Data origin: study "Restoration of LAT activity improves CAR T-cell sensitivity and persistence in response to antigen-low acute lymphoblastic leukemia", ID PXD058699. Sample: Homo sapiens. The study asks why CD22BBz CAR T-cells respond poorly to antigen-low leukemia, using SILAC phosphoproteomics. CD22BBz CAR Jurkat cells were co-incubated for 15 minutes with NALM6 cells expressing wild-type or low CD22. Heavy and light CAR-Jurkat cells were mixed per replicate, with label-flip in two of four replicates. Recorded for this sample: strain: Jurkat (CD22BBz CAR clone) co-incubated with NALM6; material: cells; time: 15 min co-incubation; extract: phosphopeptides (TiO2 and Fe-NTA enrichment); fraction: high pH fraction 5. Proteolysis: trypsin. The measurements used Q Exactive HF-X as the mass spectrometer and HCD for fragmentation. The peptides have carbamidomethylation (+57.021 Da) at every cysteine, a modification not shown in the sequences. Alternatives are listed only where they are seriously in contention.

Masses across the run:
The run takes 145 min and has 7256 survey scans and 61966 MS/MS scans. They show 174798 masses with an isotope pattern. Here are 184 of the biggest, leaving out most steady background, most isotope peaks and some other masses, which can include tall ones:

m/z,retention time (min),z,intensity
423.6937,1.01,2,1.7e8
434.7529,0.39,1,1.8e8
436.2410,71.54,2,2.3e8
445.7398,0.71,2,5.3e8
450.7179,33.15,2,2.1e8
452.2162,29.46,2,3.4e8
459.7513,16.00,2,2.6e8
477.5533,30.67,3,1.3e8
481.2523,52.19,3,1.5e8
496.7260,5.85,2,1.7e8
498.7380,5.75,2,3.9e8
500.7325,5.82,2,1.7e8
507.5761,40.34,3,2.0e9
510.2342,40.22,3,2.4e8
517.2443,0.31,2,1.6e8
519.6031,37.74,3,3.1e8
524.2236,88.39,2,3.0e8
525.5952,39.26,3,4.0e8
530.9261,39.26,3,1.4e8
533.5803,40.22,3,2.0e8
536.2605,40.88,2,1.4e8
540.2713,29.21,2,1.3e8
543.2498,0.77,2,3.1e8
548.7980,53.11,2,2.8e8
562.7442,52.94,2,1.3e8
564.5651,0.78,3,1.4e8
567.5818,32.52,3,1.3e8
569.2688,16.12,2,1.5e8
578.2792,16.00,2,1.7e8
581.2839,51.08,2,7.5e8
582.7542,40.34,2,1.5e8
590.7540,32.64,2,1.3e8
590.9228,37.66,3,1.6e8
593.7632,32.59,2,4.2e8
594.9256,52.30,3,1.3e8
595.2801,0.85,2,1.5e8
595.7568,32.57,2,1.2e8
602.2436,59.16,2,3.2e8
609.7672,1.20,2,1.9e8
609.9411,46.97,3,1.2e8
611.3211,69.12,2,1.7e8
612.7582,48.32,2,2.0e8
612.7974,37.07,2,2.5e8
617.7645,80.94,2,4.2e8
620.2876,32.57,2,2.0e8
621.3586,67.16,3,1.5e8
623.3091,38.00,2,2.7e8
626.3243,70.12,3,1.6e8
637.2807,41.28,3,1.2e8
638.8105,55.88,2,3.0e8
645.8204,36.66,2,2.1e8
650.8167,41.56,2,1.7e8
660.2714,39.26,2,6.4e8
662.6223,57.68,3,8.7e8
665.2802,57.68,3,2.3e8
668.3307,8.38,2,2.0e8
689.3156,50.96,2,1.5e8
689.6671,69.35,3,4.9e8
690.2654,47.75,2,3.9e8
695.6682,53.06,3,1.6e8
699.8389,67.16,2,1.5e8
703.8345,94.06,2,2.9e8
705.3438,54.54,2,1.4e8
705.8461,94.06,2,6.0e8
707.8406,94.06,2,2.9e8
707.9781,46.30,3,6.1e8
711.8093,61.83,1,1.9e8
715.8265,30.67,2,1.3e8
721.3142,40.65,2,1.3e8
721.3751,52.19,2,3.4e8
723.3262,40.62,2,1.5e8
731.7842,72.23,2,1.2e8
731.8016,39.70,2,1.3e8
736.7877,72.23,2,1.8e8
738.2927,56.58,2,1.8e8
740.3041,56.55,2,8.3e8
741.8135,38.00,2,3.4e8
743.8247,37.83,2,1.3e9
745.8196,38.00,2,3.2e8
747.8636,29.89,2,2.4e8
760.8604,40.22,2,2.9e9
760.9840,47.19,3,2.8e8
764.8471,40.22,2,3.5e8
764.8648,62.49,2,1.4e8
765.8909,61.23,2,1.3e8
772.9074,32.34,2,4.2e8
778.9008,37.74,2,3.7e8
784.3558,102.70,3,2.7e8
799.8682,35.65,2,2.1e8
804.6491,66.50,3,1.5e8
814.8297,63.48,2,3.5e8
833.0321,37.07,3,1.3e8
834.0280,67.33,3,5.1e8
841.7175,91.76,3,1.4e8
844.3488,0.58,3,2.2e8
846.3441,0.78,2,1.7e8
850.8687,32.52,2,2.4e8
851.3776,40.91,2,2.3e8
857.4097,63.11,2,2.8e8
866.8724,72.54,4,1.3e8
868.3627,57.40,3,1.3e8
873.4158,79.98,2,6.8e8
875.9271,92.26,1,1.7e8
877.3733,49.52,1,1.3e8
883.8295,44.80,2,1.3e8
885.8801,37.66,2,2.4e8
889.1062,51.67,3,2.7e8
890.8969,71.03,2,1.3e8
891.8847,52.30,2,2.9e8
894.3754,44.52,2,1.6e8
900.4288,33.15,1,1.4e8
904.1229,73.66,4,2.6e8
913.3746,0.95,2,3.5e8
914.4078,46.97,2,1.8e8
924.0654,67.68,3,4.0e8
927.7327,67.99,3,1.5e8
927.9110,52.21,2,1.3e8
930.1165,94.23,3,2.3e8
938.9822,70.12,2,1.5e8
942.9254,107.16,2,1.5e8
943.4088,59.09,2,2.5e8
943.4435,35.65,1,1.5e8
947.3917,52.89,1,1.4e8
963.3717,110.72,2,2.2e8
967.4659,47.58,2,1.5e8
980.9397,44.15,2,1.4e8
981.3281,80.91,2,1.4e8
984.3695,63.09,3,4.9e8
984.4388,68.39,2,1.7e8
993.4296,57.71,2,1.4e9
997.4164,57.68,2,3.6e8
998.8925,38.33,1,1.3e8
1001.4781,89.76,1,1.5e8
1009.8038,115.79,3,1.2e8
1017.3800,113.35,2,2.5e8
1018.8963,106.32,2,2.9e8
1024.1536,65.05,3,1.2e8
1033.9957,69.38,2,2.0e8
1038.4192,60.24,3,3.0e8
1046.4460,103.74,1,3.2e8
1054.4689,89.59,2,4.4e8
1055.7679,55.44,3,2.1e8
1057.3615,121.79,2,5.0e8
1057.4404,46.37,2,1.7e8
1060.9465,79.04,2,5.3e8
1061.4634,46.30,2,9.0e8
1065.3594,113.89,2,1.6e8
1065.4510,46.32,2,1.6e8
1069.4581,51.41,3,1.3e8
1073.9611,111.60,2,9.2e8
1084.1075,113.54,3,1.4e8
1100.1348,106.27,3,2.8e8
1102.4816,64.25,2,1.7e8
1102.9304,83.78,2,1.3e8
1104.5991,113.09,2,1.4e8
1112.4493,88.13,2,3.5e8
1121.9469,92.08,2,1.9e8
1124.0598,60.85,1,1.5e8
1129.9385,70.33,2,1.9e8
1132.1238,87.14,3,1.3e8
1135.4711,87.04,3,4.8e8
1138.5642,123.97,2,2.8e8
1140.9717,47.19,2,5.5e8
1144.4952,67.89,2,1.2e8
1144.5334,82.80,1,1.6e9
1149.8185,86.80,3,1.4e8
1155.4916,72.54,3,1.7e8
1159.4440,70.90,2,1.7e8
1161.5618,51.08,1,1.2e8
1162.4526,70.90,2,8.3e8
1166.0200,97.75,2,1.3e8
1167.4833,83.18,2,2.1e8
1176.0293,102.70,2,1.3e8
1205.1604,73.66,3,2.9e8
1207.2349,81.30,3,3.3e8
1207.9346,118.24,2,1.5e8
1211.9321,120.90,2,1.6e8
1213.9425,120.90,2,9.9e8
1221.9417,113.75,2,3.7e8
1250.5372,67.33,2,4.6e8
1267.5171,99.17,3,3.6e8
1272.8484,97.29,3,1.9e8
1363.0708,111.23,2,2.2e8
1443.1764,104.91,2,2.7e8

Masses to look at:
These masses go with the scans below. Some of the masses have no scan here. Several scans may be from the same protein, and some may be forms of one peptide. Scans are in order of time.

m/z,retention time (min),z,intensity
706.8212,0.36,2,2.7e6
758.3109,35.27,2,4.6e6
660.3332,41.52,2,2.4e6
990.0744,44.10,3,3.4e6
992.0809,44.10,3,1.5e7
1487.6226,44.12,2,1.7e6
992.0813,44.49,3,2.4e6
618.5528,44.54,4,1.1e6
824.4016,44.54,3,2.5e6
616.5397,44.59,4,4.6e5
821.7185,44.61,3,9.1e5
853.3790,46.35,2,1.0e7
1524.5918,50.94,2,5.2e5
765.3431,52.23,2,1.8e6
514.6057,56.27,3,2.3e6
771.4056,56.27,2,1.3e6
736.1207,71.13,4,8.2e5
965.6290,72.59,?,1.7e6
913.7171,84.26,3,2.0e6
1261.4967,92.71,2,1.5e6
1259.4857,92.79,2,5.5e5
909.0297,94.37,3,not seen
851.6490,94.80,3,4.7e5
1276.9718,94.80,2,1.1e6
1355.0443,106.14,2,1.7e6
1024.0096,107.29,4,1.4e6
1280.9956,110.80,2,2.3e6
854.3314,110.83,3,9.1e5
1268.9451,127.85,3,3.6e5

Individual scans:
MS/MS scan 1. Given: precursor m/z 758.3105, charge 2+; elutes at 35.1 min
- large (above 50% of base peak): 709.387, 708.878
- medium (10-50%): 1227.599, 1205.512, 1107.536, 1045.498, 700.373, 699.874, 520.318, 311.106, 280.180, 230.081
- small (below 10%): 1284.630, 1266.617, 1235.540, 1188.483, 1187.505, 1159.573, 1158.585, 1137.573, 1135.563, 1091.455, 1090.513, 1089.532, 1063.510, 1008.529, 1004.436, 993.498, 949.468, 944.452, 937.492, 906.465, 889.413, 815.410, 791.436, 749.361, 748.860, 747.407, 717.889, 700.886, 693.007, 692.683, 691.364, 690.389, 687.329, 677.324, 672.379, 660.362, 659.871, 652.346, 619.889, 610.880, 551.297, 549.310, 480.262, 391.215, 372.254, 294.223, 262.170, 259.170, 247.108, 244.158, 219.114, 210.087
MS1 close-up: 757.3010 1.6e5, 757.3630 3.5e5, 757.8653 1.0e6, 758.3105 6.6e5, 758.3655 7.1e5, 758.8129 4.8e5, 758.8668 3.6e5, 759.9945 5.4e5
Ranked matches:
* YM(+15.99)NSDTTS(+79.97)PELR(+6.02) [0.95]
Source protein: Paired amphipathic helix protein Sin3a (SIN3A, Q96ST3)
Peak annotations: b(2)-CH4SO at 247.108, y(2) at 294.223, b(2) at 311.106, y(4) at 520.318, y(6)-H3PO4 at 690.389, y(7)-H3PO4 at 791.436, y(7) at 889.413, y(8)-H3PO4 at 906.465, y(9)-H3PO4 at 993.498, y(8) at 1004.436, y(10)-H3PO4 at 1107.536, y(10)-H2O at 1187.505, y(10)-NH3 at 1188.483, y(10) at 1205.512

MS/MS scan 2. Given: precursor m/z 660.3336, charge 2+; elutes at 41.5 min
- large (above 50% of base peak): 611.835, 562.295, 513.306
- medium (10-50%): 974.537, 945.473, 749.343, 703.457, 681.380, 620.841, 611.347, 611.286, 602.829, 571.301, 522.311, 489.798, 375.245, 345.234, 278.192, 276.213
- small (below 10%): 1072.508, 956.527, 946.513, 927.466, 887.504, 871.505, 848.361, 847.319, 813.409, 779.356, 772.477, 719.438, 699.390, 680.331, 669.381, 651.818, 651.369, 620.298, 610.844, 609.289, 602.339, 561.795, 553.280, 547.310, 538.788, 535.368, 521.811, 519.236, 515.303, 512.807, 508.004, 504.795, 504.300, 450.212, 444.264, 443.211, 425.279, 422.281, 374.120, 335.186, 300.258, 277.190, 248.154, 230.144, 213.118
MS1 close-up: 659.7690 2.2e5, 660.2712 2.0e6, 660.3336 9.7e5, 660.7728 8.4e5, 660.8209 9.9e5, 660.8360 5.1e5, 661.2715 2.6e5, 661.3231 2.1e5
Ranked matches:
* DK(+4.03)SDS(+79.97)PAIQLR(+6.02) [0.99]
Source protein: Paired amphipathic helix protein Sin3a (SIN3A, Q96ST3)
Peak annotations: b(2)-H2O at 230.144, b(2) at 248.154, y(2)-H2O at 276.213, b(3) at 335.186, y(3) at 422.281, b(4) at 450.212, b(5)-H3PO4 at 519.236, y(4) at 535.368, y(10)++ at 602.829, p-H3PO4++ at 611.347, p-NH3++ at 651.818, y(6) at 703.457, y(7)-H3PO4 at 772.477, y(8)-H3PO4 at 887.504, y(9)-H3PO4 at 974.537, y(9) at 1072.508

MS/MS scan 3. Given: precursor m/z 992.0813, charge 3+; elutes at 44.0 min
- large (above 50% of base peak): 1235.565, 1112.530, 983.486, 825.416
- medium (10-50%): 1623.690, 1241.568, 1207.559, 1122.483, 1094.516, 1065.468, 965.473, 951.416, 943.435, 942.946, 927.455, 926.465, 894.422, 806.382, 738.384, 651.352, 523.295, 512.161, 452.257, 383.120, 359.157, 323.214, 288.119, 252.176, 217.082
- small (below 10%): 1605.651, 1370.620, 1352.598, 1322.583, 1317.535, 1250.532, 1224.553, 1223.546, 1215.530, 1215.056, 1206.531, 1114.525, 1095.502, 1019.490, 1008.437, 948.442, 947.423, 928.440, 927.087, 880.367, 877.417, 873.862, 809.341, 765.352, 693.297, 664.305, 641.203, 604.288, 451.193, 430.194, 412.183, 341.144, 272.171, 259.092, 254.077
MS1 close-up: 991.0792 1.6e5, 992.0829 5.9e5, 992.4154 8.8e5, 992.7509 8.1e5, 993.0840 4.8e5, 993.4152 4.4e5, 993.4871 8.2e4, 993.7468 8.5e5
Ranked matches:
* SEAAAPHTDAGGGLSS(+79.97)DEEEGTSSQAEAAR(+6.02) [0.80]
* SEAAAPHTDAGGGLS(+79.97)SDEEEGTSSQAEAAR(+6.02) [0.20]
These differ only in where the modification sits.
Source protein: DNA repair protein complementing XP-C cells (XPC, Q01831)
Peak annotations (top candidate): b(2) at 217.082, y(2) at 252.176, int EE at 259.092, b(3) at 288.119, y(3) at 323.214, b(4)-H2O at 341.144, b(4) at 359.157, b(5)-H2O at 412.183, b(5) at 430.194, int PHTD at 451.193, y(4) at 452.257, y(5) at 523.295, y(6) at 651.352, b(7) at 664.305, y(7) at 738.384, b(8) at 765.352, y(8) at 825.416, y(9) at 926.465, b(10) at 951.416, y(10)-H2O at 965.473, y(10) at 983.486, b(11) at 1008.437, b(12) at 1065.468, y(11)-H2O at 1094.516, y(11)-NH3 at 1095.502, y(11) at 1112.530, b(13) at 1122.483, y(12)-NH3 at 1224.553, b(14) at 1235.565, y(12) at 1241.568, y(13)-H2O at 1352.598, y(13) at 1370.620

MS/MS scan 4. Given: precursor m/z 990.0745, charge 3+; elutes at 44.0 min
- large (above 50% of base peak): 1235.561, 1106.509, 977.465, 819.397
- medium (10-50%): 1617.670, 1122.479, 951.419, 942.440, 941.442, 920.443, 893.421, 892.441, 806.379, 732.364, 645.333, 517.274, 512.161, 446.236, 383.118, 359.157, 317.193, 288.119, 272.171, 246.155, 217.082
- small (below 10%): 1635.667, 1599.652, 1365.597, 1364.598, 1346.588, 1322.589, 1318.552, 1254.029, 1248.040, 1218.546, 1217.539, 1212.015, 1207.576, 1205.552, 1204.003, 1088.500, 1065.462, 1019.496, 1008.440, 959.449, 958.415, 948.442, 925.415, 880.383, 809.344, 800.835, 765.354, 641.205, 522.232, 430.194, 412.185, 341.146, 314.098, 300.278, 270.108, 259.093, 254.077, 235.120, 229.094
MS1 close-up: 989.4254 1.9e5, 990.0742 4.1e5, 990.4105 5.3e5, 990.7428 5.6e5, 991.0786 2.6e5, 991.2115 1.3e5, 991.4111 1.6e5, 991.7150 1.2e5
Ranked matches:
* SEAAAPHTDAGGGLSS(+79.97)DEEEGTSSQAEAAR [0.60]
* SEAAAPHTDAGGGLS(+79.97)SDEEEGTSSQAEAAR [0.35]
These differ only in where the modification sits.
Source protein: DNA repair protein complementing XP-C cells (XPC, Q01831)
Peak annotations (top candidate): b(2) at 217.082, int PH at 235.120, y(2) at 246.155, int EE at 259.093, b(3)-H2O at 270.108, b(3) at 288.119, y(3) at 317.193, b(4)-H2O at 341.146, b(4) at 359.157, b(5)-H2O at 412.185, b(5) at 430.194, y(4) at 446.236, y(5) at 517.274, int PHTDA at 522.232, y(6) at 645.333, y(7) at 732.364, b(8) at 765.354, y(8) at 819.397, b(9) at 880.383, y(9) at 920.443, b(10) at 951.419, y(10)-H2O at 959.449, y(10) at 977.465, b(11) at 1008.440, b(12) at 1065.462, y(11)-H2O at 1088.500, y(11) at 1106.509, b(13) at 1122.479, a(14) at 1207.576, b(14) at 1235.561, b(15) at 1322.589, y(13)-H2O at 1346.588, y(13) at 1364.598, y(13) M+1 at 1365.597

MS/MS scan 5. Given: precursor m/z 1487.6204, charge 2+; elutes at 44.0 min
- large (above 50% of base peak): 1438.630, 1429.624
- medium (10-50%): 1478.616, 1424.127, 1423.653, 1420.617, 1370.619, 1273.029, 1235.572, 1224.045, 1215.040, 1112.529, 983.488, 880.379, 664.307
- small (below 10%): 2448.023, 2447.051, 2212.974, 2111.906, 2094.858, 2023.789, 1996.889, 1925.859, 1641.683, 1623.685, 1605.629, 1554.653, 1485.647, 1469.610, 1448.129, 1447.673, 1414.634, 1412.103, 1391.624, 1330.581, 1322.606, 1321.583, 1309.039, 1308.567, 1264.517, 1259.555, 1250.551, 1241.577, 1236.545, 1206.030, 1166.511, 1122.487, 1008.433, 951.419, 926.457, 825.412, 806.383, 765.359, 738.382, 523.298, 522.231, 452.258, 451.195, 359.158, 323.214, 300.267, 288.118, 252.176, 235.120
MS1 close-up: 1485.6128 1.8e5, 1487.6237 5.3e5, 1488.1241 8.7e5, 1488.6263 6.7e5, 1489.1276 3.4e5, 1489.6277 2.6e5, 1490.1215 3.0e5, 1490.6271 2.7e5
Ranked matches:
* SEAAAPHTDAGGGLSS(+79.97)DEEEGTSSQAEAAR(+6.02) [0.98]
Source protein: DNA repair protein complementing XP-C cells (XPC, Q01831)
Peak annotations: int PH at 235.120, y(2) at 252.176, b(3) at 288.118, y(3) at 323.214, b(4) at 359.158, int PHTD at 451.195, y(4) at 452.258, int PHTDA at 522.231, y(5) at 523.298, b(7) at 664.307, y(7) at 738.382, b(8) at 765.359, y(8) at 825.412, b(9) at 880.379, y(9) at 926.457, b(10) at 951.419, y(10) at 983.488, b(11) at 1008.433, y(11) at 1112.529, b(13) at 1122.487, y(25)-H3PO4++ at 1224.045, b(14) at 1235.572, y(12) at 1241.577, y(26)-H3PO4++ at 1259.555, y(25)-NH3++ at 1264.517, y(25)++ at 1273.029, y(26)++ at 1308.567, b(15) at 1322.606, y(28)-H3PO4++ at 1330.581, y(13) at 1370.619, b(16)-H3PO4 at 1391.624, p-H3PO4++ at 1438.630, p-H2O++ at 1478.616, y(14) at 1485.647, y(15)-H3PO4 at 1554.653, y(16)-H3PO4 at 1641.683, y(20)-H3PO4 at 1925.859, y(21)-H3PO4 at 1996.889, y(21) at 2094.858, y(22)-H3PO4 at 2111.906, y(23)-H3PO4 at 2212.974, y(25)-H3PO4 at 2447.051, y(24) at 2448.023

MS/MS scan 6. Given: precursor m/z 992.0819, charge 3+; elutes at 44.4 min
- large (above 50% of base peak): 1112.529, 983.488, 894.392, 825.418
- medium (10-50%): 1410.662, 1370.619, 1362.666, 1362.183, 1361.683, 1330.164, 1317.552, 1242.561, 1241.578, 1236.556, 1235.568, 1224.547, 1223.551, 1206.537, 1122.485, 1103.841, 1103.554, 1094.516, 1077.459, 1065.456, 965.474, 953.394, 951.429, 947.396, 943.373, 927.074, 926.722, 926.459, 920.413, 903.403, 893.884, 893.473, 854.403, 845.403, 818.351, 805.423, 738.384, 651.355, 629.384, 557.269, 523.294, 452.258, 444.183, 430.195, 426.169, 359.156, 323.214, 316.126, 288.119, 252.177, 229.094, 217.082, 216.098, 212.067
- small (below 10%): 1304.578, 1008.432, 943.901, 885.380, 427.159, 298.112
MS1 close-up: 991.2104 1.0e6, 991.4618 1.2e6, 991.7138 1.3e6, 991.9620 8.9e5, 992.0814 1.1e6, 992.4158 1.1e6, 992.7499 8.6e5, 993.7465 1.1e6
Ranked matches:
* SEAAAPHTDAGGGLS(+79.97)SDEEEGTSSQAEAAR(+6.02) [0.50]
* SEAAAPHTDAGGGLSS(+79.97)DEEEGTSSQAEAAR(+6.02) [0.50]
These differ only in where the modification sits.
Source protein: DNA repair protein complementing XP-C cells (XPC, Q01831)
Peak annotations (top candidate): int SQ at 216.098, b(2) at 217.082, y(2) at 252.177, b(3) at 288.119, y(3) at 323.214, b(4) at 359.156, b(5) at 430.195, y(4) at 452.258, y(5) at 523.294, y(6) at 651.355, y(7) at 738.384, b(18)-H3PO4++ at 818.351, y(8) at 825.418, y(9) at 926.459, b(20)-H3PO4++ at 947.396, b(10) at 951.429, y(10)-H2O at 965.474, y(10) at 983.488, b(11) at 1008.432, b(12) at 1065.456, y(11)-H2O at 1094.516, y(11) at 1112.529, b(13) at 1122.485, y(12)-H2O at 1223.551, y(12)-NH3 at 1224.547, b(14) at 1235.568, y(12) at 1241.578, b(15)-H3PO4 at 1304.578, y(13) at 1370.619

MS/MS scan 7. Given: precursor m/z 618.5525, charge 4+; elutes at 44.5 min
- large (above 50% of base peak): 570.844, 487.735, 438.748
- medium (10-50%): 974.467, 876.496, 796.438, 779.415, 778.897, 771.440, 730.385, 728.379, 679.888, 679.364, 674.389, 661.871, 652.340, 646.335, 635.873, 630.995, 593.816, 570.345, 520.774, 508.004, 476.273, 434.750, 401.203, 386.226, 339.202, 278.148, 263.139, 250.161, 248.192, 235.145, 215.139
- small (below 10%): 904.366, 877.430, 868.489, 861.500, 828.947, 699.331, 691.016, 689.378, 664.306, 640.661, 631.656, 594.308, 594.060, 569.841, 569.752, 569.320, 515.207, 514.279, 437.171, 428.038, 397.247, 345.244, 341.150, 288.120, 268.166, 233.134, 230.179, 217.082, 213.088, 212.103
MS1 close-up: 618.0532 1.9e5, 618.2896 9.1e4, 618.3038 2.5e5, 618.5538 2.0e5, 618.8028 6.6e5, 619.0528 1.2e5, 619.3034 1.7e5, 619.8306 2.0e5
Ranked matches:
* LTADPGGSSETSS(+79.97)QVLENHTK(+4.03)PK(+4.03) [0.65]
* LTADPGGSSETSSQVLENHT(+79.97)K(+4.03)PK(+4.03) [0.05]
* other [0.30]
These differ only in where the modification sits.
Source protein: DNA repair protein complementing XP-C cells (XPC, Q01831), if the peptide is right
Peak annotations (top candidate): b(2) at 215.139, y(2)-H2O at 230.179, y(2) at 248.192, b(3)-H2O at 268.166, b(4) at 401.203, p-H3PO4++++ at 594.060, p-H3PO4++++ M+1 at 594.308, y(11)-H3PO4++ at 635.873, y(19)+++ at 691.016, b(8) at 699.331, y(12)++ at 728.379, y(13)++ at 778.897, y(7) at 861.500

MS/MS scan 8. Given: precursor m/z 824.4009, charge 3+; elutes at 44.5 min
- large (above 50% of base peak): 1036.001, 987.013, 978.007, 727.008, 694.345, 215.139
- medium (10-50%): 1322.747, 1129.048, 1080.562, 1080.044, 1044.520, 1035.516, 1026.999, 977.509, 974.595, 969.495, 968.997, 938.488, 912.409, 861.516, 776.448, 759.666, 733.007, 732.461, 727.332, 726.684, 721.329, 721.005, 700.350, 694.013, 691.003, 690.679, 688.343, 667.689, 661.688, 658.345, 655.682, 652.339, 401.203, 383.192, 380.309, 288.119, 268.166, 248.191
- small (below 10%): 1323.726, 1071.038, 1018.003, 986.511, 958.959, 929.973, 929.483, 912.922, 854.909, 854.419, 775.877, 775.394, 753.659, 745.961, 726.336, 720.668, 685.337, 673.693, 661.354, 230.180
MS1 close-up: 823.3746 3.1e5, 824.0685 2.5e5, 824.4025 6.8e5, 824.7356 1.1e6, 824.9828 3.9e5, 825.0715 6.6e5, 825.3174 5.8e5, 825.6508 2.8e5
Ranked matches:
* LTADPGGSSETSS(+79.97)QVLENHTK(+4.03)PK(+4.03) [0.35]
* LTADPGGSSETS(+79.97)SQVLENHTK(+4.03)PK(+4.03) [0.20]
* LTADPGGSSET(+79.97)SSQVLENHTK(+4.03)PK(+4.03) [0.10]
* LTADPGGSS(+79.97)ETSSQVLENHTK(+4.03)PK(+4.03) [0.10]
* other [0.25]
These differ only in where the modification sits.
Source protein: DNA repair protein complementing XP-C cells (XPC, Q01831), if the peptide is right
Peak annotations (top candidate): b(2) at 215.139, y(2)-H2O at 230.180, y(2) at 248.191, b(3)-H2O at 268.166, int TAD at 288.119, y(3) at 380.309, b(4)-H2O at 383.192, b(4) at 401.203, y(6) at 732.461, y(7) at 861.516, y(18)-H3PO4++ at 938.488, y(17)++ at 958.959, y(8) at 974.595, y(19)-H3PO4++ at 987.013, y(19)-H2O++ at 1026.999, y(19)++ at 1036.001, y(20)-H3PO4++ at 1044.520, y(21)-H3PO4++ at 1080.044, y(21)++ at 1129.048

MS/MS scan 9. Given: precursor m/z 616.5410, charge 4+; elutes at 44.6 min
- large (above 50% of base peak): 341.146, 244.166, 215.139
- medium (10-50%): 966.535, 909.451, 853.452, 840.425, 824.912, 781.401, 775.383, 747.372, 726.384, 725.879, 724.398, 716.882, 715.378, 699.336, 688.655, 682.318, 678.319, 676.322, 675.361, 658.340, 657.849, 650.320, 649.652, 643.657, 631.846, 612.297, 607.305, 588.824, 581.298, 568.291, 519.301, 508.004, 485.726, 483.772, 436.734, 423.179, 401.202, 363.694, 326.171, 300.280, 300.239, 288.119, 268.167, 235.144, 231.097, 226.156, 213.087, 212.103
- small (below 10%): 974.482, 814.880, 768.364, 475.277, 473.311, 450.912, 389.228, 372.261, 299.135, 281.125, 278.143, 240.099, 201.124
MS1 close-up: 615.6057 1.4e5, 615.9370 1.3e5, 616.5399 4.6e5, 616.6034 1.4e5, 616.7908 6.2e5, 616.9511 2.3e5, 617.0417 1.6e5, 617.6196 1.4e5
Ranked matches:
* LTADPGGSSETSS(+79.97)QVLENHTKPK [0.90]
* LTADPGGSSETS(+79.97)SQVLENHTKPK [0.10]
These differ only in where the modification sits.
Source protein: DNA repair protein complementing XP-C cells (XPC, Q01831)
Peak annotations (top candidate): int PGG at 212.103, b(2) at 215.139, y(2)-H2O at 226.156, y(2) at 244.166, b(3)-H2O at 268.167, int TAD at 288.119, int PGGS at 299.135, int ADPG at 341.146, y(3) at 372.261, b(4) at 401.202, y(4) at 473.311, y(8)++ at 483.772, y(10)-NH3++ at 588.824, b(7) at 612.297, y(11)-H3PO4++ at 631.846, y(12)-H3PO4++ at 675.361, b(8) at 699.336, y(6) at 724.398, y(13)-H3PO4++ at 725.879, b(9)-H2O at 768.364, y(7) at 853.452, y(8) at 966.535

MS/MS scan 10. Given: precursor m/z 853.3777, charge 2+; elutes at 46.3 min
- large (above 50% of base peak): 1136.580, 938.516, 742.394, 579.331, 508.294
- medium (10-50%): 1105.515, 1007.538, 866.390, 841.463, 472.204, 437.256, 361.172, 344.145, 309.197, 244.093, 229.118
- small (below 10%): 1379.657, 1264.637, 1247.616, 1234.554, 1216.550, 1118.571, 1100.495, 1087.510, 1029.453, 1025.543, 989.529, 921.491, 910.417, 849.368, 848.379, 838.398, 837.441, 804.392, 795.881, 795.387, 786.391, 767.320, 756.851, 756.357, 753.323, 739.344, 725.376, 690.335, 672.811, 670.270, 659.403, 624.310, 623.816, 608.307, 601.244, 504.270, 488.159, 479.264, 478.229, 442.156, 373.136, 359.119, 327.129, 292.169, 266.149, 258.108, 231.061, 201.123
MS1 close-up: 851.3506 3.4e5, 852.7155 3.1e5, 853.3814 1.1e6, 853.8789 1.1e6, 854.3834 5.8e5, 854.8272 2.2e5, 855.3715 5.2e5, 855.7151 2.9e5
Ranked matches:
* LDDQES(+79.97)PVYAAQQR(+6.02) [0.99]
Source protein: Paired amphipathic helix protein Sin3a (SIN3A, Q96ST3)
Peak annotations: a(2) at 201.123, b(2) at 229.118, int DD at 231.061, int DQ at 244.093, int QE at 258.108, y(2)-NH3 at 292.169, y(2) at 309.197, b(3) at 344.145, int DDQ at 359.119, int DQE at 373.136, y(3) at 437.256, b(4) at 472.204, int DDQE at 488.159, y(9)-H3PO4++ at 504.270, y(4) at 508.294, y(5) at 579.331, b(5) at 601.244, b(6)-H3PO4 at 670.270, y(11)-H2O++ at 672.811, y(12)-H3PO4++ at 690.335, y(6) at 742.394, b(7)-H3PO4 at 767.320, p-H3PO4++ at 804.392, y(7) at 841.463, b(8)-H3PO4 at 866.390, y(8)-NH3 at 921.491, y(8) at 938.516, y(9)-H3PO4 at 1007.538, b(9)-H3PO4 at 1029.453, y(9)-H2O at 1087.510, b(10)-H3PO4 at 1100.495, y(9) at 1105.515, y(10)-H3PO4 at 1136.580, y(10)-H2O at 1216.550, y(10) at 1234.554, y(11)-H3PO4 at 1264.637, y(12)-H3PO4 at 1379.657

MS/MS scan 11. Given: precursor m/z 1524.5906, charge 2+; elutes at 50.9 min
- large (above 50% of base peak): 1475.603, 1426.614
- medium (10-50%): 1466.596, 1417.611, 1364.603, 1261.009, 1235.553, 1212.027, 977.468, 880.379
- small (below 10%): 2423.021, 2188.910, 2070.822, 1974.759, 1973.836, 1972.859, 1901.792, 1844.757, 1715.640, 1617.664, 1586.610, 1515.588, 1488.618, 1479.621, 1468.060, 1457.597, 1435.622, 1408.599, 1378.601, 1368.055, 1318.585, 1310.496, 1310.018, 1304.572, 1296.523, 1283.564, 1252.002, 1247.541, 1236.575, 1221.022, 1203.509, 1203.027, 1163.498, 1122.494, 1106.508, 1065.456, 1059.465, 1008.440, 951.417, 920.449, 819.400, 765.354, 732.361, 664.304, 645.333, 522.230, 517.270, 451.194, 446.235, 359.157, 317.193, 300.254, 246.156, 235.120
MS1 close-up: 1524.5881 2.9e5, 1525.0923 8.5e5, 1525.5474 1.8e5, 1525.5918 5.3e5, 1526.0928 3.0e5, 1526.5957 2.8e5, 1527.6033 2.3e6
Against scan 5, this peptide measures about 73.94 Da heavier. Shared peaks include that scan's b(4), b(7), b(8), b(9), b(10), b(11), b(13) and b(14). Moved by the same mass, divided by the ion's charge: scan 5's y(25)++ to 1310.018.
Ranked matches:
* SEAAAPHTDAGGGLS(+79.97)S(+79.97)DEEEGTSSQAEAAR [0.99]
Source protein: DNA repair protein complementing XP-C cells (XPC, Q01831)
Peak annotations: int PH at 235.120, y(2) at 246.156, y(3) at 317.193, b(4) at 359.157, y(4) at 446.235, int PHTD at 451.194, y(5) at 517.270, int PHTDA at 522.230, y(6) at 645.333, b(7) at 664.304, y(7) at 732.361, b(8) at 765.354, y(8) at 819.400, b(9) at 880.379, y(9) at 920.449, b(10) at 951.417, y(10) at 977.468, b(11) at 1008.440, b(12) at 1065.456, y(11) at 1106.508, b(13) at 1122.494, b(14) at 1235.553, y(25)-H3PO4++ at 1261.009, y(26)-H3PO4++ at 1296.523, b(15)-H3PO4 at 1304.572, y(25)++ at 1310.018, y(13) at 1364.603, p-H3PO4++ at 1475.603, y(14) at 1479.621, p-H2O++ at 1515.588, b(17)-H3PO4 at 1586.610, b(18)-H3PO4 at 1715.640, y(21)-H3PO4 at 2070.822

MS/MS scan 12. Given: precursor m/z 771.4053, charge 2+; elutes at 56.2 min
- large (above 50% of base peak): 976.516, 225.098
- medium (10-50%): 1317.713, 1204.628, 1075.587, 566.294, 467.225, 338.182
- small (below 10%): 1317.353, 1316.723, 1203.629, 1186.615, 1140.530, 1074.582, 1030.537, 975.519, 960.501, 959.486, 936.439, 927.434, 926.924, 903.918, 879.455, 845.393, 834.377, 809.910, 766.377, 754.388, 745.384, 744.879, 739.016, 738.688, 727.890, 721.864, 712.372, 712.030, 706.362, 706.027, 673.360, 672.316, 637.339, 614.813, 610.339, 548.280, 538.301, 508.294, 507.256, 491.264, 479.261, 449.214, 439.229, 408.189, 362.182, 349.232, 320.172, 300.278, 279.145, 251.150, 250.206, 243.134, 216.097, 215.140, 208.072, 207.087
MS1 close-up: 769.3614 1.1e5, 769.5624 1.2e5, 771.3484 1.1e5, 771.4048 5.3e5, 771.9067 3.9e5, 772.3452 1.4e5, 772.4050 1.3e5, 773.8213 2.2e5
Ranked matches:
* SHLEVPLEENVNR(+6.02) [0.99]
Source protein: Coiled-coil domain-containing protein 124 (CCDC124, Q96CT7)
Peak annotations: b(2)-H2O at 207.087, int LE-CO at 215.140, b(2) at 225.098, int LE at 243.134, int HL at 251.150, b(3)-H2O at 320.172, b(3) at 338.182, a(4) at 439.229, b(4)-H2O at 449.214, b(4) at 467.225, int HLEV at 479.261, y(4)-NH3 at 491.264, y(4) at 508.294, y(9)++ at 538.301, b(5)-H2O at 548.280, b(5) at 566.294, y(5) at 637.339, y(12)++ at 727.890, y(6) at 766.377, y(8)-NH3 at 959.486, y(8) at 976.516, y(9) at 1075.587, y(10)-H2O at 1186.615, y(10) at 1204.628, y(11) at 1317.713

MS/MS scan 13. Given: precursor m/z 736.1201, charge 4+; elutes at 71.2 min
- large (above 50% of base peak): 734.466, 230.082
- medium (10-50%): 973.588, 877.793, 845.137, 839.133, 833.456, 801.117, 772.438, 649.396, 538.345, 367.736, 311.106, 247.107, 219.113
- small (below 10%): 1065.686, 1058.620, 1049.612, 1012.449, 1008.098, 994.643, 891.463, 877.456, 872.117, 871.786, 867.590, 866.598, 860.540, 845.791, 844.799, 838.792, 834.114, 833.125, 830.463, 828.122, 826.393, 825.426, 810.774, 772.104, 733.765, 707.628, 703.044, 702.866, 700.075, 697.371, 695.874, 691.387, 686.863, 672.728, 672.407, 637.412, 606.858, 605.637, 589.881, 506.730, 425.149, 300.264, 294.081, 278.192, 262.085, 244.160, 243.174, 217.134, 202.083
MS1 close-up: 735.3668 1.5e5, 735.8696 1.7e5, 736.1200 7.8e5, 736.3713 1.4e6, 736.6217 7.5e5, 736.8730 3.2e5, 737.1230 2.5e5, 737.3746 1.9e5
Ranked matches:
* YM(+15.99)NSDTTS(+79.97)PELR(+6.02)EHLAQK(+4.03)PVFLPR(+6.02) [0.95]
Source protein: Paired amphipathic helix protein Sin3a (SIN3A, Q96ST3)
Peak annotations: int NS at 202.083, b(2)-CH4SO at 247.107, int M(+15.99)N at 262.085, y(2) at 278.192, b(2) at 311.106, y(6)++ at 367.736, b(3) at 425.149, y(4) at 538.345, y(10)++ at 589.881, y(5) at 637.412, y(16)+++ at 649.396, y(6) at 734.466, y(20)+++ at 810.774, y(14)++ at 860.540, y(22)+++ at 877.793, y(16)++ at 973.588, y(8) at 994.643, y(17)-H3PO4++ at 1008.098, y(18)-H3PO4++ at 1058.620, y(9) at 1065.686

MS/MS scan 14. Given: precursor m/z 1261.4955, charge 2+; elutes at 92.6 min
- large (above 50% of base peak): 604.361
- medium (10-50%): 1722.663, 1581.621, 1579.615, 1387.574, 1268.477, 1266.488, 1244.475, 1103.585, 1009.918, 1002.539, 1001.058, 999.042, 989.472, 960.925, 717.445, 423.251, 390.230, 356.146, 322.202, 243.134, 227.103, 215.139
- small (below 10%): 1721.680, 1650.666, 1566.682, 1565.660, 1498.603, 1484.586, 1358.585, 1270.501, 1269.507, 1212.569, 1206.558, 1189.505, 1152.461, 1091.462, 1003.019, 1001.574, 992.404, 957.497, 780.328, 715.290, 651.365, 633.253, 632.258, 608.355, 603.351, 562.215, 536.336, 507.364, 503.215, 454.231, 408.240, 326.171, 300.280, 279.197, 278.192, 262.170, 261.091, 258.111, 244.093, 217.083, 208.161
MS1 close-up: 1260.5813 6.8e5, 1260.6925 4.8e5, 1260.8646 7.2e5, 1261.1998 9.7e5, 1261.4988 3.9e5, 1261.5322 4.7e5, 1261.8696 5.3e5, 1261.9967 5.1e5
Ranked matches:
* ELYPEEFET(+79.97)DS(+79.97)DQQDITNGK(+4.03) [0.98]
Source protein: Uncharacterized protein NKAPD1 (NKAPD1, Q6ZUT1)
Peak annotations: y(2) at 208.161, a(2) at 215.139, b(2) at 243.134, y(3) at 322.202, y(4) at 423.251, y(5) at 536.336, y(6) at 651.365, y(17)-H3PO4++ at 1009.918, y(10) at 1189.505, y(11)-H3PO4 at 1206.558, y(12)-H3PO4 at 1387.574

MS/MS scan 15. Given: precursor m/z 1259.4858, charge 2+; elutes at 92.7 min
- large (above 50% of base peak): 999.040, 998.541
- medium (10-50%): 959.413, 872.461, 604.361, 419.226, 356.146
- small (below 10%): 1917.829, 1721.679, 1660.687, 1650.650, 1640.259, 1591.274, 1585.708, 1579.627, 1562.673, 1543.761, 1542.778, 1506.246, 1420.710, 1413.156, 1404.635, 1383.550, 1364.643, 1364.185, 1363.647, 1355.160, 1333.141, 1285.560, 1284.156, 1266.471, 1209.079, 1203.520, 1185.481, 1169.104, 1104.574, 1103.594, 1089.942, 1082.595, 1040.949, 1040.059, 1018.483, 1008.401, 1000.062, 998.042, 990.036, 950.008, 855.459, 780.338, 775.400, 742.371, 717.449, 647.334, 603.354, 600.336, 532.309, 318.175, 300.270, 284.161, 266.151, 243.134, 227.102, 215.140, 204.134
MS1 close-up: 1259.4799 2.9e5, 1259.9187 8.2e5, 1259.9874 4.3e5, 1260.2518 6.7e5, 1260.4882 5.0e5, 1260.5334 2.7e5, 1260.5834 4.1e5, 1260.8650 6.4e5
Relative to scan 14, the neutral mass is about 4.02 Da lighter. The peaks in common include scan 14's b(2). Shifted by that mass: that scan's y(2) to 204.134, y(3) to 318.175, y(4) to 419.226, y(5) to 532.309, y(6) to 647.334.
Ranked matches:
* ELYPEEFET(+79.97)DS(+79.97)DQQDITNGK [0.75]
* ELY(+79.97)PEEFETDS(+79.97)DQQDITNGK [0.10]
These differ only in where the modification sits.
Source protein: Uncharacterized protein NKAPD1 (NKAPD1, Q6ZUT1)
Peak annotations (top candidate): y(2) at 204.134, a(2) at 215.140, b(2) at 243.134, y(3) at 318.175, y(4) at 419.226, y(5) at 532.309, y(6) at 647.334, y(7) at 775.400, y(9) at 1018.483, y(10) at 1185.481, y(12)-H3PO4 at 1383.550

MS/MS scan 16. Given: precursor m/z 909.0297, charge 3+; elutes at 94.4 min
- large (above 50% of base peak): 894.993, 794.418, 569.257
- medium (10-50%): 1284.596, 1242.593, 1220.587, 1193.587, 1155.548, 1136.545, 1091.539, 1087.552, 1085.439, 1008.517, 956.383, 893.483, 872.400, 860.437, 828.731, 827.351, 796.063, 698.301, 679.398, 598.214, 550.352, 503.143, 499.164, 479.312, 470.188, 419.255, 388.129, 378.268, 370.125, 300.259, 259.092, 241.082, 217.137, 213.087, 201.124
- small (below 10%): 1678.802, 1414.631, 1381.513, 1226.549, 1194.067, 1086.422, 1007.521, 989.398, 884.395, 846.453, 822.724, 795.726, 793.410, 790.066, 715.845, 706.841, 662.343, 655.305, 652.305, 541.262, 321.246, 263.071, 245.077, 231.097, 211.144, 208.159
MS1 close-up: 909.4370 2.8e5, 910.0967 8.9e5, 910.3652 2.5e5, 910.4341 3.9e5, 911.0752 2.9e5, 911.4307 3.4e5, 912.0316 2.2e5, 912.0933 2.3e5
Ranked matches:
* GDLS(+79.97)DVEEEEEEEM(+15.99)DVDEATGAVK(+4.03) [0.99]
Source protein: Paired amphipathic helix protein Sin3a (SIN3A, Q96ST3)
Peak annotations: y(3) at 321.246, y(4) at 378.268, b(5)-H3PO4 at 470.188, y(5) at 479.312, y(6) at 550.352, b(6)-H3PO4 at 569.257, y(7) at 679.398, b(7)-H3PO4 at 698.301, y(8) at 794.418, b(8)-H3PO4 at 827.351, y(9) at 893.483, b(9)-H3PO4 at 956.383, y(10) at 1008.517, b(10)-H3PO4 at 1085.439, y(11) at 1155.548, y(12) at 1284.596

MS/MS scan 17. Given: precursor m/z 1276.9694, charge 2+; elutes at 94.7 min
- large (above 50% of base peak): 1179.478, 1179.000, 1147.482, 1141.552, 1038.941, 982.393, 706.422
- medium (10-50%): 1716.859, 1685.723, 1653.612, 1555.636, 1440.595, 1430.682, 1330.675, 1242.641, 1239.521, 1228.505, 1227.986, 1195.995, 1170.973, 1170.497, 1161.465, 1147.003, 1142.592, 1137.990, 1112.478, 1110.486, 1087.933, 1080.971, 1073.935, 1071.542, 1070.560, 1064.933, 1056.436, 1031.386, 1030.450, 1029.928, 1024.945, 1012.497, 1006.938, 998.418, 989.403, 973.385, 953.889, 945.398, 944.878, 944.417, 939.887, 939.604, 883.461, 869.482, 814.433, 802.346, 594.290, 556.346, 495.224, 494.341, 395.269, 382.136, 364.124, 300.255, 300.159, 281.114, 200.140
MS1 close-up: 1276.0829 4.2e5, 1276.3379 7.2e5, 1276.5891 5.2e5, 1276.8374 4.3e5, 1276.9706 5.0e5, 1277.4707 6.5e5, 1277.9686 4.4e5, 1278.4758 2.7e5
Ranked matches:
* VEAKKEES(+79.97)EES(+79.97)DDDM(+15.99)GFGLFD [0.99]
Source protein: Large ribosomal subunit protein P1 (RPLP1, P05386)
Peak annotations: y(2) at 281.114, b(3) at 300.159, b(5) at 556.346, y(7) at 802.346, b(7) at 814.433, b(8)-H3PO4 at 883.461, b(9)-H3PO4 at 1012.497, b(18)-H3PO4++ at 1031.386, b(19)-H3PO4++ at 1087.933, b(9) at 1110.486, b(10)-H3PO4 at 1141.552, b(20)-H3PO4++ at 1161.465, p-H3PO4++ at 1227.986, b(10) at 1239.521, b(14)-H3PO4 at 1653.612

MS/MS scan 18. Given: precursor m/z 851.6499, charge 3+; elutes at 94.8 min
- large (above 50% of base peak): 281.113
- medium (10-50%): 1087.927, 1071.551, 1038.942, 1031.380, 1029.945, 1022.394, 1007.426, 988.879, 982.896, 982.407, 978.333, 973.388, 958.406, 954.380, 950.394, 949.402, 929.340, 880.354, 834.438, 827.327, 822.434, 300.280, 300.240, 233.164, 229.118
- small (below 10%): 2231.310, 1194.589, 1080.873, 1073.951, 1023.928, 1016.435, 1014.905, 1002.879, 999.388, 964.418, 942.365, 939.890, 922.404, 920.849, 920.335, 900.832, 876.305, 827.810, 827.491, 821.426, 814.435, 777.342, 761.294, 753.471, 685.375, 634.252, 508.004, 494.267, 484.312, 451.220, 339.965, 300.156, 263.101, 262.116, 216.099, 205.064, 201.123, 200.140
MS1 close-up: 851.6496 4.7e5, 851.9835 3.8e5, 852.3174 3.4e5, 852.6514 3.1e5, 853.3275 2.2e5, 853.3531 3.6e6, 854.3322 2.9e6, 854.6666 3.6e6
The same neutral mass as scan 17, in a different charge state and at about the same time. The peaks in common include that scan's b(3), b(7) and y(2).
Ranked matches:
* VEAKKEES(+79.97)EES(+79.97)DDDM(+15.99)GFGLFD [0.99]
Source protein: Large ribosomal subunit protein P1 (RPLP1, P05386)
Peak annotations: a(2) at 201.123, b(2) at 229.118, y(2)-H2O at 263.101, y(2) at 281.113, b(3) at 300.156, y(4) at 451.220, b(7) at 814.435, b(14)-H3PO4++ at 827.327, b(14)++ at 876.305, b(15)-H3PO4++ at 900.832, b(16)-H3PO4++ at 929.340, b(8)-NH3 at 964.418, b(16)++ at 978.333, b(17)-H3PO4++ at 1002.879, b(18)-H3PO4++ at 1031.380, b(19)-H3PO4++ at 1087.927

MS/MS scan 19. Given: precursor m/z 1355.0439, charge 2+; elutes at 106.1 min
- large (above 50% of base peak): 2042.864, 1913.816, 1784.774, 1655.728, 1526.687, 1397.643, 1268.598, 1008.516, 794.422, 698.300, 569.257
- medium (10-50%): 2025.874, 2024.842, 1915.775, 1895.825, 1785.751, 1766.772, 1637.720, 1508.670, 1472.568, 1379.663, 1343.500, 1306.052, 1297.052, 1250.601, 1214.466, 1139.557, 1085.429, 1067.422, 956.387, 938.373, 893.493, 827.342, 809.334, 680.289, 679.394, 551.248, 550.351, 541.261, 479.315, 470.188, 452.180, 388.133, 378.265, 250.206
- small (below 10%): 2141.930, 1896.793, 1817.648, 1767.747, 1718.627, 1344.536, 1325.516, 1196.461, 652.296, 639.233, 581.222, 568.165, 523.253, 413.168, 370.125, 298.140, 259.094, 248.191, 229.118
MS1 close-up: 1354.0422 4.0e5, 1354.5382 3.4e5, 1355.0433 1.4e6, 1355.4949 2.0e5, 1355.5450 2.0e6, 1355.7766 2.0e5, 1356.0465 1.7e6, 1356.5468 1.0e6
Compared with scan 16, the neutral mass is about 15.99 Da lighter. Recurring here: scan 16's y(4), y(5), y(6), y(7), y(8), y(9) and y(10). Shifted by that mass: that scan's y(11) to 1139.557, y(12) to 1268.598.
Ranked matches:
* GDLS(+79.97)DVEEEEEEEMDVDEATGAVK(+4.03) [0.99]
Source protein: Paired amphipathic helix protein Sin3a (SIN3A, Q96ST3)
Peak annotations: int DL at 229.118, y(2) at 250.206, int EE at 259.094, int EEE-H2O at 370.125, y(4) at 378.265, int EEE at 388.133, b(5)-H3PO4 at 470.188, y(5) at 479.315, y(6) at 550.351, b(5) at 568.165, b(6)-H3PO4 at 569.257, y(7) at 679.394, b(7)-H3PO4 at 698.300, y(8) at 794.422, b(8)-H3PO4 at 827.342, y(9) at 893.493, b(9)-H3PO4 at 956.387, y(10) at 1008.516, b(10)-H3PO4 at 1085.429, y(11) at 1139.557, b(11)-H3PO4 at 1214.466, y(12)-H2O at 1250.601, y(12) at 1268.598, p-H3PO4++ at 1306.052, y(13) at 1397.643, b(13)-H3PO4 at 1472.568, y(14)-H2O at 1508.670, y(14) at 1526.687, y(15)-H2O at 1637.720, y(15) at 1655.728, b(15)-H3PO4 at 1718.627, y(16)-H2O at 1766.772, y(16)-NH3 at 1767.747, y(16) at 1784.774, y(17)-NH3 at 1896.793, y(17) at 1913.816, y(18)-H2O at 2024.842, y(18) at 2042.864, y(19) at 2141.930

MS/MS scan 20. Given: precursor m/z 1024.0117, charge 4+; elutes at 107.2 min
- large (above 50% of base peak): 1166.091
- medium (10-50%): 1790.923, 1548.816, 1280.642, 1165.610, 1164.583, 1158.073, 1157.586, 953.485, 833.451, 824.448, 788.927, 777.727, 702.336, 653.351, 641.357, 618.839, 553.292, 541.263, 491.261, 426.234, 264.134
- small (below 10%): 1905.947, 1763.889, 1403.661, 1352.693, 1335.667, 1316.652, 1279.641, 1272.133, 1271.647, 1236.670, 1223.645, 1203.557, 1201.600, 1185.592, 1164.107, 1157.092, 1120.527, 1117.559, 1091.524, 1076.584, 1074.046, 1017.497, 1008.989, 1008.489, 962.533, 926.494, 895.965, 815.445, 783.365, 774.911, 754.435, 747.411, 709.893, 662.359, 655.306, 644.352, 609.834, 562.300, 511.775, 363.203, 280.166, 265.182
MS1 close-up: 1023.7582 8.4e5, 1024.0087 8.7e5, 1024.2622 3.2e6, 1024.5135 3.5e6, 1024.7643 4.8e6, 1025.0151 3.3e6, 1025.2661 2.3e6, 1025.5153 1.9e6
Ranked matches:
* S(+79.97)PPVQPHTPVTISLGTAPSLQNNQPVEFNHAINYVNK(+4.03) [0.80]
* SPPVQPHT(+79.97)PVTISLGTAPSLQNNQPVEFNHAINYVNK(+4.03) [0.05]
These differ only in where the modification sits.
Source protein: Paired amphipathic helix protein Sin3a (SIN3A, Q96ST3)
Peak annotations (top candidate): b(3)-H3PO4 at 264.134, y(2) at 265.182, b(4)-H3PO4 at 363.203, int PSLQ at 426.234, b(5)-H3PO4 at 491.261, b(10)-H3PO4++ at 511.775, b(11)-H3PO4++ at 562.300, b(12)-H3PO4++ at 618.839, y(5) at 641.357, b(13)-H3PO4++ at 662.359, b(13)-H2O++ at 702.336, b(15)-H3PO4++ at 747.411, y(6) at 754.435, y(13)++ at 774.911, b(17)-H3PO4++ at 833.451, y(15)++ at 895.965, y(8) at 962.533, y(17)-NH3++ at 1008.489, y(17)-NH3++ M+1 at 1008.989, y(9) at 1076.584, b(10) at 1120.527, y(20)-NH3++ at 1157.092, y(20)-NH3++ M+1 at 1157.586, y(20)++ at 1165.610, b(11)-H2O at 1203.557, y(10) at 1223.645, b(12)-H3PO4 at 1236.670, y(23)-NH3++ at 1271.647, b(12)-H2O at 1316.652, y(11)-NH3 at 1335.667, y(11) at 1352.693, b(13)-H2O at 1403.661, y(13) at 1548.816, b(17) at 1763.889, y(15) at 1790.923, b(35)-H2O++ at 1905.947

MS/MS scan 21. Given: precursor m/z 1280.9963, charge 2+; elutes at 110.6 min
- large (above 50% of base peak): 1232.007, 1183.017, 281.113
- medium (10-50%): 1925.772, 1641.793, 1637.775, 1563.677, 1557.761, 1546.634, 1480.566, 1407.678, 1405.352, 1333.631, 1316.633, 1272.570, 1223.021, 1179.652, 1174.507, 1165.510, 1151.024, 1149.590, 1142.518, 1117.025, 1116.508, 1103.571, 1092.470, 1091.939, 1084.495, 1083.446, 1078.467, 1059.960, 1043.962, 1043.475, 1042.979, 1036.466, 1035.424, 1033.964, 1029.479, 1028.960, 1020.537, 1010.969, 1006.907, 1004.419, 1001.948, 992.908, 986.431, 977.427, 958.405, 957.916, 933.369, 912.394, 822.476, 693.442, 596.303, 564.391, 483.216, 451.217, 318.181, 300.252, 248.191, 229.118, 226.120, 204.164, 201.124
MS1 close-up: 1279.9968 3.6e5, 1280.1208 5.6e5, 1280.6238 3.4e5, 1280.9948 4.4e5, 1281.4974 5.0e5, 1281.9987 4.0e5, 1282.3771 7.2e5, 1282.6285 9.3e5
Compared with scan 18, this peptide measures about 8.05 Da heavier. The peaks in common include that scan's b(2), y(2) and y(4). Shifted by that mass: that scan's b(7) to 822.476.
Ranked matches:
* VEAK(+4.03)K(+4.03)EES(+79.97)EES(+79.97)DDDM(+15.99)GFGLFD [0.99]
Source protein: Large ribosomal subunit protein P1 (RPLP1, P05386)
Peak annotations: a(2) at 201.124, b(2) at 229.118, y(2) at 281.113, int FGL at 318.181, y(4) at 451.217, b(5) at 564.391, b(6) at 693.442, b(7) at 822.476, b(16)-H3PO4++ at 933.369, b(17)-H3PO4++ at 1006.907, b(9)-H3PO4 at 1020.537, b(19)-H3PO4++ at 1091.939, b(10)-H3PO4 at 1149.590, p-H3PO4++ at 1232.007, b(13)-H3PO4 at 1546.634

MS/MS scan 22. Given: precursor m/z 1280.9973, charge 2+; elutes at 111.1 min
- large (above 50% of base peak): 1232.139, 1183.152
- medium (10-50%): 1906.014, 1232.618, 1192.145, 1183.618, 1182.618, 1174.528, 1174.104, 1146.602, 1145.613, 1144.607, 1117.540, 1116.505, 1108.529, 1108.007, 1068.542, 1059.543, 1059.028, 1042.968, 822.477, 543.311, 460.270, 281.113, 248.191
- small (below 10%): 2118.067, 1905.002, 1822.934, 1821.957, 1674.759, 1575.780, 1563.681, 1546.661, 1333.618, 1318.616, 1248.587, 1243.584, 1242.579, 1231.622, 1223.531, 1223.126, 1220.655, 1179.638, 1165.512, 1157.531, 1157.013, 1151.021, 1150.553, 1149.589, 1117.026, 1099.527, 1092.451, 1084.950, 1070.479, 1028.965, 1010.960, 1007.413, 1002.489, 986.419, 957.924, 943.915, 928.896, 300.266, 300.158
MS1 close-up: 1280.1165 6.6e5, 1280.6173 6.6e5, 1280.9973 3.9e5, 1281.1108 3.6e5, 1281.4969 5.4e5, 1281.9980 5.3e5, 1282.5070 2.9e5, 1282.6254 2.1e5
Compared with scan 18, the neutral mass is about 8.05 Da heavier. The peaks in common include scan 18's b(3) and y(2). Shifted by that mass: scan 18's b(7) to 822.477.
Ranked matches:
* VEAK(+4.03)K(+4.03)EES(+79.97)EES(+79.97)DDDM(+15.99)GFGLFD [0.90]
Source protein: Large ribosomal subunit protein P1 (RPLP1, P05386)
Peak annotations: y(2) at 281.113, b(3) at 300.158, b(7) at 822.477, b(10)-H3PO4 at 1149.589, b(13)-H3PO4 at 1546.661

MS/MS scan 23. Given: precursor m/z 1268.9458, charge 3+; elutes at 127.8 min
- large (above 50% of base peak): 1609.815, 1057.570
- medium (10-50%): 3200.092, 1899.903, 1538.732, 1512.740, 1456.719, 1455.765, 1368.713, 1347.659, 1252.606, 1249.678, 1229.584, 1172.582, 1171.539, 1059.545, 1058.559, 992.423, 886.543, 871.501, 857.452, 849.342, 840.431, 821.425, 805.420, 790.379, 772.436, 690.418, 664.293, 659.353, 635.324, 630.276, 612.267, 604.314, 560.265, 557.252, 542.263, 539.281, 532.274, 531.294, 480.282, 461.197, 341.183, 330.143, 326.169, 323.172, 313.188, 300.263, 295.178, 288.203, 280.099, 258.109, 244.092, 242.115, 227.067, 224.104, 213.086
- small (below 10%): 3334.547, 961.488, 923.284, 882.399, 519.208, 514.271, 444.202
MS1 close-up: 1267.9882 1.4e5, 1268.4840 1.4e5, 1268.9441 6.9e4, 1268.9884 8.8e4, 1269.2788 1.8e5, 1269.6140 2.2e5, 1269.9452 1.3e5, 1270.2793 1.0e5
Ranked matches:
* ESFPVPTVLS(+79.97)PLPSPVVS(+79.97)SDPGSVPDGEVLQNELR [0.35]
* ESFPVPTVLS(+79.97)PLPS(+79.97)PVVSSDPGSVPDGEVLQNELR [0.35]
* ESFPVPTVLS(+79.97)PLPSPVVSS(+79.97)DPGSVPDGEVLQNELR [0.15]
* other [0.15]
These differ only in where the modification sits.
Source protein: Mdm2-binding protein (MTBP, Q96DY7)
Peak annotations (top candidate): int DP at 213.086, int PGS-H2O at 224.104, int PGS at 242.115, int NE at 244.092, y(2) at 288.203, int PGSV at 341.183, b(4) at 461.197, int PSPVV at 480.282, y(4)-NH3 at 514.271, y(4) at 531.294, a(5) at 532.274, b(5)-H2O at 542.263, b(5) at 560.265, y(11)++ at 635.324, y(5) at 659.353, y(6) at 772.436, y(15)++ at 805.420, b(8) at 857.452, y(7) at 871.501, y(9) at 1057.570, y(10) at 1172.582, y(23)++ at 1229.584, b(12)-H3PO4 at 1249.678, y(11)-NH3 at 1252.606, b(12) at 1347.659, y(12) at 1368.713, y(13) at 1455.765, y(14) at 1512.740, y(15) at 1609.815

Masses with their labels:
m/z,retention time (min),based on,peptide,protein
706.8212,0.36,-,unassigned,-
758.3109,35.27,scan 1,YM(+15.99)NSDTTS(+79.97)PELR(+6.02),SIN3A
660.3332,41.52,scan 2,DK(+4.03)SDS(+79.97)PAIQLR(+6.02),SIN3A
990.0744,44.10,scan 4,SEAAAPHTDAGGGLSS(+79.97)DEEEGTSSQAEAAR (site uncertain),XPC
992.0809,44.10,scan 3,SEAAAPHTDAGGGLSS(+79.97)DEEEGTSSQAEAAR(+6.02) (site uncertain),XPC
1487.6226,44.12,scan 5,SEAAAPHTDAGGGLSS(+79.97)DEEEGTSSQAEAAR(+6.02),XPC
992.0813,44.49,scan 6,SEAAAPHTDAGGGLS(+79.97)SDEEEGTSSQAEAAR(+6.02) (site uncertain),XPC
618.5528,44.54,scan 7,LTADPGGSSETSS(+79.97)QVLENHTK(+4.03)PK(+4.03) (uncertain),"XPC, if the peptide is right"
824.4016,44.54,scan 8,LTADPGGSSETSS(+79.97)QVLENHTK(+4.03)PK(+4.03) (only a guess),"XPC, if the peptide is right"
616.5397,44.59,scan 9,LTADPGGSSETSS(+79.97)QVLENHTKPK (site uncertain),XPC
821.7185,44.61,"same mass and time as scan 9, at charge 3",LTADPGGSSETSS(+79.97)QVLENHTKPK (site uncertain),XPC
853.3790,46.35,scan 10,LDDQES(+79.97)PVYAAQQR(+6.02),SIN3A
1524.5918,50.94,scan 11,SEAAAPHTDAGGGLS(+79.97)S(+79.97)DEEEGTSSQAEAAR,XPC
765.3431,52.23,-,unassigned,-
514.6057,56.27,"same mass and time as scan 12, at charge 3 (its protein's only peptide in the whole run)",SHLEVPLEENVNR(+6.02),CCDC124 (rests on one peptide)
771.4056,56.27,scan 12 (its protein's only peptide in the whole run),SHLEVPLEENVNR(+6.02),CCDC124 (rests on one peptide)
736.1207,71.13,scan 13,YM(+15.99)NSDTTS(+79.97)PELR(+6.02)EHLAQK(+4.03)PVFLPR(+6.02),SIN3A
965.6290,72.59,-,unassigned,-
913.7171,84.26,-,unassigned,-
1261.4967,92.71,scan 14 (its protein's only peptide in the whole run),ELYPEEFET(+79.97)DS(+79.97)DQQDITNGK(+4.03),NKAPD1 (rests on one peptide)
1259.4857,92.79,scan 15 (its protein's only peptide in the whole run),ELYPEEFET(+79.97)DS(+79.97)DQQDITNGK (site uncertain),NKAPD1 (rests on one peptide)
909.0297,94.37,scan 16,GDLS(+79.97)DVEEEEEEEM(+15.99)DVDEATGAVK(+4.03),SIN3A
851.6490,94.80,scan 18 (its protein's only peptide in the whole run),VEAKKEES(+79.97)EES(+79.97)DDDM(+15.99)GFGLFD,RPLP1 (rests on one peptide)
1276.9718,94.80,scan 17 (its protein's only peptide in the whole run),VEAKKEES(+79.97)EES(+79.97)DDDM(+15.99)GFGLFD,RPLP1 (rests on one peptide)
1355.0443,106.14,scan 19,GDLS(+79.97)DVEEEEEEEMDVDEATGAVK(+4.03),SIN3A
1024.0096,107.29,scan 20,S(+79.97)PPVQPHTPVTISLGTAPSLQNNQPVEFNHAINYVNK(+4.03) (site uncertain),SIN3A
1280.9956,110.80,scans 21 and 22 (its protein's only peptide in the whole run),VEAK(+4.03)K(+4.03)EES(+79.97)EES(+79.97)DDDM(+15.99)GFGLFD,RPLP1 (rests on one peptide)
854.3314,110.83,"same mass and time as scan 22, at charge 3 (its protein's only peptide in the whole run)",VEAK(+4.03)K(+4.03)EES(+79.97)EES(+79.97)DDDM(+15.99)GFGLFD,RPLP1 (rests on one peptide)
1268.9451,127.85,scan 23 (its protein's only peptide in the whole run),ESFPVPTVLS(+79.97)PLPSPVVS(+79.97)SDPGSVPDGEVLQNELR (site uncertain),MTBP (rests on one peptide)

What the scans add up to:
- Scans 1, 2, 10, 13, 16, 19 and 20: 6 peptides of Paired amphipathic helix protein Sin3a (SIN3A, Q96ST3). These scans cover residues 5-18, 277-313, 829-852, 936-946 and 1105-1128 of its 1273 residues.
- Scans 3, 4, 5, 6, 9 and 11: 2 peptides of DNA repair protein complementing XP-C cells (XPC, Q01831). These scans cover residues 339-361 and 869-898 of its 940 residues. Scans 7 and 8 may belong here too.